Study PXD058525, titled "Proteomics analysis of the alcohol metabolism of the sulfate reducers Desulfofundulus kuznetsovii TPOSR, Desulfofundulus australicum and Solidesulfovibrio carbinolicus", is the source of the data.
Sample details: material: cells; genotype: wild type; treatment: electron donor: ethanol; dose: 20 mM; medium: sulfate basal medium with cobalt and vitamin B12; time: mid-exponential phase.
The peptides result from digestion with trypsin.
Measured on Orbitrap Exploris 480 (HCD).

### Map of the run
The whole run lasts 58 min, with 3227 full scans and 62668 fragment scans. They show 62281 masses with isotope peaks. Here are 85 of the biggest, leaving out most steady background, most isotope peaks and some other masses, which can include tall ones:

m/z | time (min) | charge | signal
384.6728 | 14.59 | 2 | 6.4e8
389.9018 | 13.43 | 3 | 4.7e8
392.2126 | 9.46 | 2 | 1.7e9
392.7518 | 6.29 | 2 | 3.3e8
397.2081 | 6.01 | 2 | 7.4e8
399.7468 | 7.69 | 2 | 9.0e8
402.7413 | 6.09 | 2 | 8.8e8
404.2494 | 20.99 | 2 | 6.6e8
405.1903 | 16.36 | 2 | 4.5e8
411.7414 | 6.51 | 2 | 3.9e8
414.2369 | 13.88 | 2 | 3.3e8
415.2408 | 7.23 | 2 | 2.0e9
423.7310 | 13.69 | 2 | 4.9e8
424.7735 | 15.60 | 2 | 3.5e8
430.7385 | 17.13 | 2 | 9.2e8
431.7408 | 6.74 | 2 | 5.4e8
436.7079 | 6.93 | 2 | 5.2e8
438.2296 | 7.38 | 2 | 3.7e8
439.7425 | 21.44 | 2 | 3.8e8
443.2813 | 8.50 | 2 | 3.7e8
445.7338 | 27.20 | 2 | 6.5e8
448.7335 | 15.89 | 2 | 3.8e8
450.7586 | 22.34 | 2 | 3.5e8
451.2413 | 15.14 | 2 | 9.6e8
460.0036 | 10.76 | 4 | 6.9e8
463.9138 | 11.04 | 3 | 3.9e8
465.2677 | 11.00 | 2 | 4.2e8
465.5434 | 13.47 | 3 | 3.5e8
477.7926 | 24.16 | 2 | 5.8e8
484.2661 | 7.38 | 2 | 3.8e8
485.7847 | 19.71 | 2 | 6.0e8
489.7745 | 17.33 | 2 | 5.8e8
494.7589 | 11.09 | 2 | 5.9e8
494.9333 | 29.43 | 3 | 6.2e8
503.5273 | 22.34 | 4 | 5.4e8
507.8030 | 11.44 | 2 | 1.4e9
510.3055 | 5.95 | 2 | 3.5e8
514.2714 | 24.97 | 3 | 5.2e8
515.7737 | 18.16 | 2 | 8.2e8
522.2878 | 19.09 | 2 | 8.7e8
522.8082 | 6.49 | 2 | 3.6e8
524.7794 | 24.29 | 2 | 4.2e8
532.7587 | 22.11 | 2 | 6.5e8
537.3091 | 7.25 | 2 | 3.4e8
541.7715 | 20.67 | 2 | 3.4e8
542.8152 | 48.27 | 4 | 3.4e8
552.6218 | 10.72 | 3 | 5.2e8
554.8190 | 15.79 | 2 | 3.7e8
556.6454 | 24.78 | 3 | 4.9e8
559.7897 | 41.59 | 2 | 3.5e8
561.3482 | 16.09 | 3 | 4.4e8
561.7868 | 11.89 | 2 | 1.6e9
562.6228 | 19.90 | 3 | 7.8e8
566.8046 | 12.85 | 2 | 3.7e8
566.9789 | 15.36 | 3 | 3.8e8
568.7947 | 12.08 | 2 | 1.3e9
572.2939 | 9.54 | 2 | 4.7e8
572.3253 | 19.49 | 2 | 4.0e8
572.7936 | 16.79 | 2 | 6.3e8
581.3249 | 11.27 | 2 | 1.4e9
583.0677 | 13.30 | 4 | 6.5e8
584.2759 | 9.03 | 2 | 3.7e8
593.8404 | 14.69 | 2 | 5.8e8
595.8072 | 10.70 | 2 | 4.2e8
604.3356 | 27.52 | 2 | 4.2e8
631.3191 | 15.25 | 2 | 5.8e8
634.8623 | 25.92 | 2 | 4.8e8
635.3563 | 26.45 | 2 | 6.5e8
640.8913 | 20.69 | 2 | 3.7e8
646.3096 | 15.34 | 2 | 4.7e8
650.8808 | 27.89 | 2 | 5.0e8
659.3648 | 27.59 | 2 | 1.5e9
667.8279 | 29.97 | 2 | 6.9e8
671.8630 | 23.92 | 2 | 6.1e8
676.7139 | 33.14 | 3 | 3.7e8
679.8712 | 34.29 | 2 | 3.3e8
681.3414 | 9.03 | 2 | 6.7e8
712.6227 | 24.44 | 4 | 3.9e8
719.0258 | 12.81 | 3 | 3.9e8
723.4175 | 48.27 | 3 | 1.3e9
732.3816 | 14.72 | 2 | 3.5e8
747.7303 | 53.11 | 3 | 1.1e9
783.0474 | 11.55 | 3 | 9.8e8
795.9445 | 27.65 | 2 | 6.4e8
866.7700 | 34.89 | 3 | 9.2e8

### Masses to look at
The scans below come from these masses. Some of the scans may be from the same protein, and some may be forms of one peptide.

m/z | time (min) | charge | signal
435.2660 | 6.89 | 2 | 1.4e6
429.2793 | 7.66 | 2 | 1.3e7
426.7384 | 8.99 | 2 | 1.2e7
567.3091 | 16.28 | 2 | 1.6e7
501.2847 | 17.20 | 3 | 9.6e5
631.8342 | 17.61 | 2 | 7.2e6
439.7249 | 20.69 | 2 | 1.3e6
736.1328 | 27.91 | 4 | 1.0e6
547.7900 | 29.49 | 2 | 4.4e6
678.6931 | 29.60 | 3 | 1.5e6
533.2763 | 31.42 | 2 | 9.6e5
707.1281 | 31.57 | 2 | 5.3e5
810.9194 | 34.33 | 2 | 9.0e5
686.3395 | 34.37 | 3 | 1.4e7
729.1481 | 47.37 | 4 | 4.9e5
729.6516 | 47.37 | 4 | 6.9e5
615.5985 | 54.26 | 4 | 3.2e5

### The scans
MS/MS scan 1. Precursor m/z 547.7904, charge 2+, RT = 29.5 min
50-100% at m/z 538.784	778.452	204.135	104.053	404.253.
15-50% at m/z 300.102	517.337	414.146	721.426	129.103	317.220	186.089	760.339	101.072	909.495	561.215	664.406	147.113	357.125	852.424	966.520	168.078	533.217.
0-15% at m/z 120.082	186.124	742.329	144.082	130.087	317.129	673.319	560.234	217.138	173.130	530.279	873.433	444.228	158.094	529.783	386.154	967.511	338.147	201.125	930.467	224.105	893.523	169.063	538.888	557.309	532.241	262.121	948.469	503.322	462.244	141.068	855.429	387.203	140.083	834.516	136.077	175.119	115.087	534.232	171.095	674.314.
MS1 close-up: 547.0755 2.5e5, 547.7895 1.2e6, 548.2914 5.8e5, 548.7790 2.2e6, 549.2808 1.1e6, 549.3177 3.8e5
Peptide matches:
- QGMGGFLSIGK: very high
Annotated peaks: a1 = 101.072 | imm(M) = 104.053 | imm(F) = 120.082 | y1-H2O = 129.103 | y1-NH3 = 130.087 | y1 = 147.113 | a2 = 158.094 | b2-H2O = 168.078 | b2-NH3 = 169.063 | internal LS-CO = 173.130 | b2 = 186.089 | y2-H2O = 186.124 | internal LS = 201.125 | y2 = 204.135 | internal GGF = 262.121 | b3-NH3 = 300.102 | b3 = 317.129 | y3 = 317.220 | b4-NH3 = 357.125 | y4 = 404.253 | b5-NH3 = 414.146 | y5 = 517.337 | p-H2O^2+ = 538.784 | b6-H2O = 560.234 | b6-NH3 = 561.215 | y6 = 664.406 | b7-H2O = 673.319 | y7 = 721.426 | y8 = 778.452 | b9-H2O = 873.433 | y9 = 909.495 | b10 = 948.469 | y10 = 966.520

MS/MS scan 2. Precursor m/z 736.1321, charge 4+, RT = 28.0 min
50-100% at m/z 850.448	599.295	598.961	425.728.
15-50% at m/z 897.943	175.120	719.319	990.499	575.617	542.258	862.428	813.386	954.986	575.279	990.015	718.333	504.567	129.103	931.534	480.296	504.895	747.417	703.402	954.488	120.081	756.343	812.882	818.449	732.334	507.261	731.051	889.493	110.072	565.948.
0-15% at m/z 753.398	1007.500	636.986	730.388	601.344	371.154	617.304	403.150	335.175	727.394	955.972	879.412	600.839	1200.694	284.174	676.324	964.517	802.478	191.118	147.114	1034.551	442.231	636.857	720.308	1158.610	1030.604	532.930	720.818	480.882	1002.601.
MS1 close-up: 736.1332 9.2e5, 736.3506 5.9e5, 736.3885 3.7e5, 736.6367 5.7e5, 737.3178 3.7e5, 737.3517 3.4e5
Peptide matches:
- ERETVAYHEMGHALVALALPGTDPVHK: high
Annotated peaks: imm(H) = 110.072 | y1-H2O = 129.103 | y1 = 147.114 | y2 = 284.174 | y8^2+ = 425.728 | y4 = 480.296 | b12^3+ = 480.882 | b13^3+ = 504.567 | b14^3+ = 542.258 | b15^3+ = 575.279 | b15^3+ isotope = 575.617 | b16^3+ = 598.961 | b16^3+ isotope = 599.295 | y12-H2O^2+ = 600.839 | y12-NH3^2+ = 601.344 | b12^2+ = 720.818 | b20^3+ = 730.388 | y7 = 753.398 | b13^2+ = 756.343 | b14^2+ = 812.882 | b14^2+ isotope = 813.386 | y8 = 850.448 | b15^2+ = 862.428 | b16^2+ = 897.943 | b17^2+ = 954.488 | b17^2+ isotope = 954.986 | b18^2+ = 990.015 | y10 = 1034.551 | y12-H2O = 1200.694

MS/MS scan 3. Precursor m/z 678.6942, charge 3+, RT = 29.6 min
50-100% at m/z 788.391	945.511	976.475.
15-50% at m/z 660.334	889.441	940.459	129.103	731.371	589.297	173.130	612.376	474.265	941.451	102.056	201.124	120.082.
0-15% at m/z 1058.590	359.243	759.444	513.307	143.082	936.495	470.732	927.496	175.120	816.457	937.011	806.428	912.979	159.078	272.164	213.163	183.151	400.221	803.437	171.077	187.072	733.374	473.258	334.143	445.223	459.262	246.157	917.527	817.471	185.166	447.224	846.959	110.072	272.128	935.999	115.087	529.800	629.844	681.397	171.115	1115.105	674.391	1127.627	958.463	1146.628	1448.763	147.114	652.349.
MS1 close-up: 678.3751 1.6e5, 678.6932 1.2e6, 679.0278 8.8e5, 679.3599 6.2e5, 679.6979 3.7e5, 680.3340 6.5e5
Peptide matches:
- AAEKLVFGELSTGAADDLAR: very high
Annotated peaks: imm(E) = 102.056 | a2 = 115.087 | imm(F) = 120.082 | b2 = 143.082 | internal TG = 159.078 | internal LS-CO = 173.130 | y1 = 175.120 | internal LV-CO = 185.166 | internal GE = 187.072 | internal LS = 201.124 | internal LV = 213.163 | y2 = 246.157 | b3 = 272.128 | internal FGE = 334.143 | y3 = 359.243 | b4 = 400.221 | y9^2+ = 445.223 | internal FGEL = 447.224 | b9^2+ = 473.258 | y4 = 474.265 | b5 = 513.307 | b10^2+ = 529.800 | y5 = 589.297 | b6 = 612.376 | b13^2+ = 652.349 | y6 = 660.334 | y7 = 731.371 | b7 = 759.444 | y8 = 788.391 | b8 = 816.457 | y9 = 889.441 | b9-H2O = 927.496 | b9 = 945.511 | y10-H2O = 958.463 | y10 = 976.475 | b10 = 1058.590 | b11-H2O = 1127.627

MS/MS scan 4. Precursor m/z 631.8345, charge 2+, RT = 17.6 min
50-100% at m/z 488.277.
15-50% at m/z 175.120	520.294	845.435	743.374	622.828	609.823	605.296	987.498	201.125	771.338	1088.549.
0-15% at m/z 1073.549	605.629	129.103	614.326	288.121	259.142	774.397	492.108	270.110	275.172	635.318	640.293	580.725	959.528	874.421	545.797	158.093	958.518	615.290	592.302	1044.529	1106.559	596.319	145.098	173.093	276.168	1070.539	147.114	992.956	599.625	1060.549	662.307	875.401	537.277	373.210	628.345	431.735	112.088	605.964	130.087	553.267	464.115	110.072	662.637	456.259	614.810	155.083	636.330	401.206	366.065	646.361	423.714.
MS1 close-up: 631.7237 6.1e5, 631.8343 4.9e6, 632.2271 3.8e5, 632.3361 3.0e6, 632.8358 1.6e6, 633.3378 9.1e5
Peptide matches:
- ATDIARDMITR: very high
Annotated peaks: imm(R-NH3) = 112.088 | a2 = 145.098 | b2-H2O = 155.083 | y1-NH3 = 158.093 | b2 = 173.093 | y1 = 175.120 | y2-NH3 = 259.142 | b3-H2O = 270.110 | y2 = 276.168 | b3 = 288.121 | a4 = 373.210 | b4 = 401.206 | y7^2+ = 431.735 | internal DIAR = 456.259 | y8^2+ = 488.277 | y4 = 520.294 | y9-NH3^2+ = 537.277 | y9^2+ = 545.797 | y10^2+ = 596.319 | p-H2O^2+ = 622.828 | b6 = 628.345 | y5 = 635.318 | b7 = 743.374 | y6-NH3 = 774.397 | y7-NH3 = 845.435 | b8 = 874.421 | y8-NH3 = 958.518 | b9 = 987.498 | a10 = 1060.549 | b10-H2O = 1070.539 | y9-NH3 = 1073.549 | b10 = 1088.549

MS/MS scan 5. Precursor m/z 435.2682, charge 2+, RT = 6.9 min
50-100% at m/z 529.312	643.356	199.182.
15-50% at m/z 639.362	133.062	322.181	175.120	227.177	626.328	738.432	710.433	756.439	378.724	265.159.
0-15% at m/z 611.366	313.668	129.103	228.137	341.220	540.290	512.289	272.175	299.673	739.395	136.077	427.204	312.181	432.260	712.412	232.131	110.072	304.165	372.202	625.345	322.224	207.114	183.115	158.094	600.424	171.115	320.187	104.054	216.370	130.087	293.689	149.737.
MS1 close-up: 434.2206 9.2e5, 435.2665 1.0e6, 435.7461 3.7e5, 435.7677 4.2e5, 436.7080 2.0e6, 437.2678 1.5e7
Peptide matches:
- LLNPKER: very high
Annotated peaks: y1-NH3 = 158.094 | y1 = 175.120 | a2 = 199.182 | b2 = 227.177 | internal LN = 228.137 | y4^2+ = 265.159 | y2 = 304.165 | y5-NH3^2+ = 313.668 | y5^2+ = 322.181 | b3 = 341.220 | y6^2+ = 378.724 | y3 = 432.260 | y4-NH3 = 512.289 | y4 = 529.312 | y5-H2O = 625.345 | y5-NH3 = 626.328 | y5 = 643.356 | y6-H2O = 738.432 | y6 = 756.439

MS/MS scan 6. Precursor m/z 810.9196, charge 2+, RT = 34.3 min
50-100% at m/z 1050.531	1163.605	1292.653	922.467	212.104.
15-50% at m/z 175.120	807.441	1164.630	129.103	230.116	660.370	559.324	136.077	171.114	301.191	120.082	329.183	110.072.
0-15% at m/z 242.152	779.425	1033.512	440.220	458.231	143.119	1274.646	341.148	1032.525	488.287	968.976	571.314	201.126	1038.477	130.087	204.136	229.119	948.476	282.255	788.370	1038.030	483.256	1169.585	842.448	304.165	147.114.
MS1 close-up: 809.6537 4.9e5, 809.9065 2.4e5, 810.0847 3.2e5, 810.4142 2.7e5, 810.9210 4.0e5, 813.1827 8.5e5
Peptide matches:
- ASAVELQDFTAAIER: very high
Annotated peaks: imm(F) = 120.082 | internal AV-CO = 143.119 | internal AV = 171.114 | y1 = 175.120 | internal VE-CO = 201.126 | b3-H2O = 212.104 | internal VE = 229.119 | b3 = 230.116 | internal LQ = 242.152 | a4 = 301.191 | y2 = 304.165 | b4 = 329.183 | b5-H2O = 440.220 | b5 = 458.231 | y4 = 488.287 | y5 = 559.324 | b6 = 571.314 | y6 = 660.370 | y7 = 807.441 | y8 = 922.467 | y9-H2O = 1032.525 | y9-NH3 = 1033.512 | y9 = 1050.531 | y10 = 1163.605 | y11-H2O = 1274.646 | y11 = 1292.653

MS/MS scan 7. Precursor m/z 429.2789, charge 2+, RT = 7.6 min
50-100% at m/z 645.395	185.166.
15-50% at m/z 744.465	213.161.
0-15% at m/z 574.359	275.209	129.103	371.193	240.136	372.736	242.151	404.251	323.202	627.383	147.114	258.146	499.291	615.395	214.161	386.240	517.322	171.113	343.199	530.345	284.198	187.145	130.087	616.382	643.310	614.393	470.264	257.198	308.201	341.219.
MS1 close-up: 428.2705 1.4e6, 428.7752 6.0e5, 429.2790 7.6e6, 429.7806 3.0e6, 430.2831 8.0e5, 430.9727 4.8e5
Peptide matches:
- IVAGLEKK: very high
Annotated peaks: y1-H2O = 129.103 | y1-NH3 = 130.087 | y1 = 147.114 | internal VA = 171.113 | a2 = 185.166 | b2 = 213.161 | internal EK-H2O = 240.136 | internal AGL = 242.151 | y2-H2O = 257.198 | internal EK = 258.146 | y2 = 275.209 | b3 = 284.198 | y6^2+ = 323.202 | b4 = 341.219 | internal AGLE = 371.193 | y7^2+ = 372.736 | y3-H2O = 386.240 | y3 = 404.251 | y5 = 574.359 | y6-H2O = 627.383 | y6 = 645.395 | y7 = 744.465

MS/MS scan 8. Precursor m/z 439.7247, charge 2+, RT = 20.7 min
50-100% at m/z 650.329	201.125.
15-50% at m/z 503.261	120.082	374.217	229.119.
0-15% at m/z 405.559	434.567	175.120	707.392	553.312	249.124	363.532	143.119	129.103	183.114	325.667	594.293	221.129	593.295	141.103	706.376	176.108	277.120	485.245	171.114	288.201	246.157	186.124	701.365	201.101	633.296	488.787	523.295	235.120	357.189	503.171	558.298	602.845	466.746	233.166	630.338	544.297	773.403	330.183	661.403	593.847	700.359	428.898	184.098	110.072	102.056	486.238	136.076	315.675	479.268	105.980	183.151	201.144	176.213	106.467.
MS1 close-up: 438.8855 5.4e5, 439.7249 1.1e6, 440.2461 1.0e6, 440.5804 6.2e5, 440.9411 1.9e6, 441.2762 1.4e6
Peptide matches:
- DLFEQAR: very high
Annotated peaks: imm(E) = 102.056 | imm(F) = 120.082 | y1 = 175.120 | a2 = 201.125 | b2 = 229.119 | y2 = 246.157 | internal FE-CO = 249.124 | internal FE = 277.120 | y5^2+ = 325.667 | y3-NH3 = 357.189 | y3 = 374.217 | y4-H2O = 485.245 | y4-NH3 = 486.238 | y4 = 503.261 | b5 = 633.296 | y5 = 650.329

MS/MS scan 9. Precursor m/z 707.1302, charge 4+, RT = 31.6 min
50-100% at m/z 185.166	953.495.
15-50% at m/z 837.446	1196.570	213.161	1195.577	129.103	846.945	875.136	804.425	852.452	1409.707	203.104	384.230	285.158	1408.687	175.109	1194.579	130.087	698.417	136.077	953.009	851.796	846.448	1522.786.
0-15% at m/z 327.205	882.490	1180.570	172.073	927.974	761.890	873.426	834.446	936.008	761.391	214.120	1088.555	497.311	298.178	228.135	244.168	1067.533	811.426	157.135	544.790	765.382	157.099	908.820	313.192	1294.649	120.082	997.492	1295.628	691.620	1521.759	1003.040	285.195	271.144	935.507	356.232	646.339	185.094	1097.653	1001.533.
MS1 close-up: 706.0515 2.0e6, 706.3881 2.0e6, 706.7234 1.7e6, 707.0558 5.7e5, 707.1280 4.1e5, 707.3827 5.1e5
Peptide matches:
- TTIVATRVEPDLAEQLSKYDVSYAR: high
Annotated peaks: imm(Y) = 136.077 | a2 = 175.109 | b2-H2O = 185.094 | b2 = 203.104 | b3-H2O = 298.178 | y13^2+ = 765.382 | y21^3+ = 804.425 | y22^3+ = 837.446 | y7 = 873.426 | y23^3+ = 875.136 | y24^3+ = 908.820 | y16^2+ = 927.974 | y8 = 1001.533 | y9 = 1088.555

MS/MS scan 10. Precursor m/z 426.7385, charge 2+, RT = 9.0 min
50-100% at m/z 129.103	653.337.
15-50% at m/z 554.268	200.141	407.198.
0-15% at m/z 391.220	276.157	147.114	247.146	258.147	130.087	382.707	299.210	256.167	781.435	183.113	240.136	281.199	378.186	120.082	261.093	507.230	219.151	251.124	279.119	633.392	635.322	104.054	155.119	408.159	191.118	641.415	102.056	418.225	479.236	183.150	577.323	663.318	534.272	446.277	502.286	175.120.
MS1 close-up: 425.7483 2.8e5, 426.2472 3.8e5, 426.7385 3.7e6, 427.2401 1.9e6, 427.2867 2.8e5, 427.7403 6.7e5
Peptide matches:
- AKVFMEK: very high
Annotated peaks: imm(E) = 102.056 | imm(M) = 104.054 | imm(F) = 120.082 | y1-H2O = 129.103 | y1-NH3 = 130.087 | y1 = 147.114 | b2-NH3 = 183.113 | b2 = 200.141 | internal VF-CO = 219.151 | internal VF = 247.146 | internal FM-CO = 251.124 | y2-H2O = 258.147 | internal ME = 261.093 | y2 = 276.157 | internal FM = 279.119 | b3-H2O = 281.199 | b3 = 299.210 | internal VFM = 378.186 | y6-NH3^2+ = 382.707 | y6^2+ = 391.220 | y3 = 407.198 | internal FME = 408.159 | p-NH3^2+ = 418.225 | b4 = 446.277 | internal VFME = 507.230 | y4 = 554.268 | b5 = 577.323 | y5-H2O = 635.322 | y5 = 653.337 | y6 = 781.435

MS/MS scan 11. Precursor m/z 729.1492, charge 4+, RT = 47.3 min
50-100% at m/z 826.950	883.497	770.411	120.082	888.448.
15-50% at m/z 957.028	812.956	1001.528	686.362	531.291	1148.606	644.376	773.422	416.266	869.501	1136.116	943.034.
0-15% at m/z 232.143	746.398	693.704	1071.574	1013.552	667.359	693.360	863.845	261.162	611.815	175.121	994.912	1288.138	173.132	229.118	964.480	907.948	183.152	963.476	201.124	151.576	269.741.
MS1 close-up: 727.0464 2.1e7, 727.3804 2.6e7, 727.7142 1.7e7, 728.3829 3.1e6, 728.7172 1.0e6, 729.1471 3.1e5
Peptide matches:
- VRDLFEQARGQAPAIIFIDELDALGR: very high
Annotated peaks: imm(F) = 120.082 | y1 = 175.121 | internal DL-CO = 201.124 | internal DL = 229.118 | y2 = 232.143 | internal LF = 261.162 | y4 = 416.266 | y5 = 531.291 | y6 = 644.376 | b12^2+ = 686.362 | b14^2+ = 770.411 | y7 = 773.422 | b15^2+ = 826.950 | b16^2+ = 883.497 | b7 = 888.448 | b17^2+ = 957.028 | y9 = 1001.528 | b18^2+ = 1013.552 | y10 = 1148.606

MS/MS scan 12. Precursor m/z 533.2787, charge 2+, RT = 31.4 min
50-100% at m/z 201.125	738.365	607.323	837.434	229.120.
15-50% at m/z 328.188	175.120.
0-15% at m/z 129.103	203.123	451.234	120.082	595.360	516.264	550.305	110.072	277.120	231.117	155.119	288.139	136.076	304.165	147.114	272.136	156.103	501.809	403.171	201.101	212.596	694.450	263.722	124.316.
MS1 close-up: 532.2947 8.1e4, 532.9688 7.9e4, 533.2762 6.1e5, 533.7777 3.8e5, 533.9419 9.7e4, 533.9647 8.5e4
Peptide matches:
- DIVMGVFER: very high
Annotated peaks: imm(F) = 120.082 | y1 = 175.120 | a2 = 201.125 | internal VM-CO = 203.123 | b2 = 229.120 | internal VM = 231.117 | internal FE = 277.120 | internal VMG = 288.139 | y2 = 304.165 | b3 = 328.188 | y3 = 451.234 | y4 = 550.305 | y5 = 607.323 | y6 = 738.365 | y7 = 837.434

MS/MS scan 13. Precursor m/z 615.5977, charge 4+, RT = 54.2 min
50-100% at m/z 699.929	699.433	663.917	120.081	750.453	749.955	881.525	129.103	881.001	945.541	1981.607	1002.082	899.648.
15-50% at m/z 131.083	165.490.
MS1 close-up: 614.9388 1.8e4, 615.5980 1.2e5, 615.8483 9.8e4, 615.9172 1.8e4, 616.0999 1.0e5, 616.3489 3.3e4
Peptide matches:
- ASAVELQDFTAAIERIVAGLEKK: low
Annotated peaks: imm(F) = 120.081 | y1-H2O = 129.103 | a2 = 131.083 | y12^2+ = 663.917 | y13^2+ = 699.433 | y13^2+ isotope = 699.929 | y14^2+ = 749.955 | y14^2+ isotope = 750.453 | y16^2+ = 881.001

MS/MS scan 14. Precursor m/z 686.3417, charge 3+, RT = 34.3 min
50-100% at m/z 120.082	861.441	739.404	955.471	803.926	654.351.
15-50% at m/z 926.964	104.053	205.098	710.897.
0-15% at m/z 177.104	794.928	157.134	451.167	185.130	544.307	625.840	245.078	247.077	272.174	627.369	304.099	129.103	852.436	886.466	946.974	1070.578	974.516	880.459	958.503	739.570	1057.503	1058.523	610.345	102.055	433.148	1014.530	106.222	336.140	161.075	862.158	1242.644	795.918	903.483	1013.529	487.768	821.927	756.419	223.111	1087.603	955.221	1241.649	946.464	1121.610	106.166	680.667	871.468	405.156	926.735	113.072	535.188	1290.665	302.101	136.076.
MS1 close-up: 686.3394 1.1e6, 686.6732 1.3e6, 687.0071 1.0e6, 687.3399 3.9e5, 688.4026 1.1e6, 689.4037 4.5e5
Peptide matches:
- FGMDEGLGYIAFEAQRPR: very high
Annotated peaks: imm(E) = 102.055 | imm(M) = 104.053 | imm(F) = 120.082 | imm(Y) = 136.076 | internal IA-CO = 157.134 | a2 = 177.104 | internal IA = 185.130 | b2 = 205.098 | internal DE = 245.078 | internal MD = 247.077 | y2 = 272.174 | internal DEG = 302.101 | internal GMD = 304.099 | b3 = 336.140 | b4 = 451.167 | y8^2+ = 487.768 | y9^2+ = 544.307 | y5-NH3 = 610.345 | y10^2+ = 625.840 | y5 = 627.369 | y11^2+ = 654.351 | p-NH3^3+ = 680.667 | y12^2+ = 710.897 | y13^2+ = 739.404 | y6 = 756.419 | y14-H2O^2+ = 794.928 | y14^2+ = 803.926 | y15-H2O^2+ = 852.436 | y15^2+ = 861.441 | y7-NH3 = 886.466 | y7 = 903.483 | y16^2+ = 926.964 | y17-H2O^2+ = 946.464 | y17-H2O^2+ isotope = 946.974 | y17^2+ = 955.471 | y8 = 974.516 | y9-NH3 = 1070.578 | y9 = 1087.603 | y11-NH3 = 1290.665

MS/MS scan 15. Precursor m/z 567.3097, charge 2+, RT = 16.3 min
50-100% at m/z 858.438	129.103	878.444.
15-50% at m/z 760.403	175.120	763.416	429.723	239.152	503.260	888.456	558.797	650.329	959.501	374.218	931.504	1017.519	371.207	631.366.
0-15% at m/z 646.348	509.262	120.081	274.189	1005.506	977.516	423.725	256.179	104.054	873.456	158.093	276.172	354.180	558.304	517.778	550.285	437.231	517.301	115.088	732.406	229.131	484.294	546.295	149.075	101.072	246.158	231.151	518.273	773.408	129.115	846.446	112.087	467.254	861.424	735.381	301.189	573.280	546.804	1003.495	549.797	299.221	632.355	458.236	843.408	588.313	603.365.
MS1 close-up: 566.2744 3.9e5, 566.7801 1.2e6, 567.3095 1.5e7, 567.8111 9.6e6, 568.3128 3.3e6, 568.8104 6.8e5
Compared with scan 8, the neutral mass is about 255.17 Da heavier. The peaks in common include scan 8's y1, y2, y3, y4 and y5. Moved by the same mass: that scan's b2 to 484.294 (b4 here), b5 to 888.456 (b7 here).
Peptide matches:
- VRDLFEQAR: very high
Annotated peaks: imm(Q) = 101.072 | imm(R-NH3) = 112.087 | imm(F) = 120.081 | imm(R) = 129.115 | y1-NH3 = 158.093 | y1 = 175.120 | y2-NH3 = 229.131 | b2-NH3 = 239.152 | y2 = 246.158 | b2 = 256.179 | b3-NH3 = 354.180 | b3 = 371.207 | y3 = 374.218 | b4 = 484.294 | y4 = 503.260 | y8-NH3^2+ = 509.262 | y8^2+ = 517.778 | p-H2O^2+ = 558.304 | p-NH3^2+ = 558.797 | a5 = 603.365 | b5 = 631.366 | y5 = 650.329 | a6 = 732.406 | b6 = 760.403 | y6 = 763.416 | y7-NH3 = 861.424 | y7 = 878.444 | b7 = 888.456 | a8 = 931.504 | b8 = 959.501 | y8-NH3 = 1017.519

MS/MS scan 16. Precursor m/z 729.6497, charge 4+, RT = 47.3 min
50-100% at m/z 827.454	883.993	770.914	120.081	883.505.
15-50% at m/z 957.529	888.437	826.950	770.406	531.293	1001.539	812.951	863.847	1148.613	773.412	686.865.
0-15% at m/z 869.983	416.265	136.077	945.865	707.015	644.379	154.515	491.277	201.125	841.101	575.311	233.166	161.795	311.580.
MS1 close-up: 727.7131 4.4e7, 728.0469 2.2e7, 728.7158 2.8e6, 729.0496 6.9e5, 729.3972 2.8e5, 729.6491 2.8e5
Peptide matches:
- VRDLFEQARGQ(deam)APAIIFIDELDALGR selected as M+1: low
- VRDLFEQ(deam)ARGQAPAIIFIDELDALGR selected as M+1: low
Annotated peaks (first sequence): imm(F) = 120.081 | y4 = 416.265 | y5 = 531.293 | y6 = 644.379 | b12^2+ = 686.865 | b14^2+ = 770.914 | y7 = 773.412 | b15^2+ = 827.454 | b16^2+ = 883.993 | y8 = 888.437 | b17^2+ = 957.529 | y9 = 1001.539 | y10 = 1148.613

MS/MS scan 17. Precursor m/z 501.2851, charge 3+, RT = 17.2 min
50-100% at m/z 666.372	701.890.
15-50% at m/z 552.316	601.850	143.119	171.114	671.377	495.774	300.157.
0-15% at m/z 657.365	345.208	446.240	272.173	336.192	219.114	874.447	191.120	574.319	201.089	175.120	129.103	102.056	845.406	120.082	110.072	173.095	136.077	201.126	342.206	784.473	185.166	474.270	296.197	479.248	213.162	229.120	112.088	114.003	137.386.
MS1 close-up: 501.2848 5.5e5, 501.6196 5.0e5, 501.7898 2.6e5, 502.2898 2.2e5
Peptide matches:
- VAEVLVSDRTVTGR: very high
Annotated peaks: imm(E) = 102.056 | imm(R-NH3) = 112.088 | a2 = 143.119 | b2 = 171.114 | y1 = 175.120 | internal VL-CO = 185.166 | internal AE = 201.089 | internal TV = 201.126 | internal VL = 213.162 | internal EV = 229.120 | b3 = 300.157 | internal EVL = 342.206 | y6^2+ = 345.208 | y8^2+ = 446.240 | y9^2+ = 495.774 | y10^2+ = 552.316 | y11^2+ = 601.850 | y12-H2O^2+ = 657.365 | y12^2+ = 666.372 | y13^2+ = 701.890 | y8-NH3 = 874.447

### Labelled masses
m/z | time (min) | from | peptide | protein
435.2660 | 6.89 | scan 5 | LLNPKER | ftsH
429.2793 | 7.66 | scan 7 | IVAGLEKK | ftsH
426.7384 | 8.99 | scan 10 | AKVFMEK | ftsH
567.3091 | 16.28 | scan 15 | VRDLFEQAR | ftsH
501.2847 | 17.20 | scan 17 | VAEVLVSDRTVTGR | ftsH
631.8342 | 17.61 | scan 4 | ATDIARDMITR | ftsH
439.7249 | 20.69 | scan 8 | DLFEQAR | ftsH
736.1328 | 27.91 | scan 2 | ERETVAYHEMGHALVALALPGTDPVHK | ftsH
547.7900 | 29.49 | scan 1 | QGMGGFLSIGK | ftsH
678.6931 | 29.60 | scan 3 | AAEKLVFGELSTGAADDLAR | ftsH
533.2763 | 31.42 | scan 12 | DIVMGVFER | ftsH
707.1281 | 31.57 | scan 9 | TTIVATRVEPDLAEQLSKYDVSYAR | ftsH
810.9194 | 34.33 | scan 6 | ASAVELQDFTAAIER | ftsH
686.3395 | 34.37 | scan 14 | FGMDEGLGYIAFEAQRPR | ftsH
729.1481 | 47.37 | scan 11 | VRDLFEQARGQAPAIIFIDELDALGR | ftsH
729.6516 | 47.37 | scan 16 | VRDLFEQARGQ(deam)APAIIFIDELDALGR selected as M+1 (uncertain) | ftsH
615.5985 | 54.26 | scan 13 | ASAVELQDFTAAIERIVAGLEKK (uncertain) | ftsH, if the peptide is right

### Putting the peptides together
- Scans 1, 2, 3, 4, 5, 6, 7, 8, 9, 10, 11, 12, 14, 15, 16 and 17: 15 peptides of ATP-dependent zinc metalloprotease FtsH (ftsH, A0A4P6HJ08, Solidesulfovibrio carbinolicus). These scans cover residues 49-62, 72-96, 131-141, 144-150, 238-263, 383-405, 408-439, 481-529 and 557-565 of its 609 residues. Scan 13 may belong here too.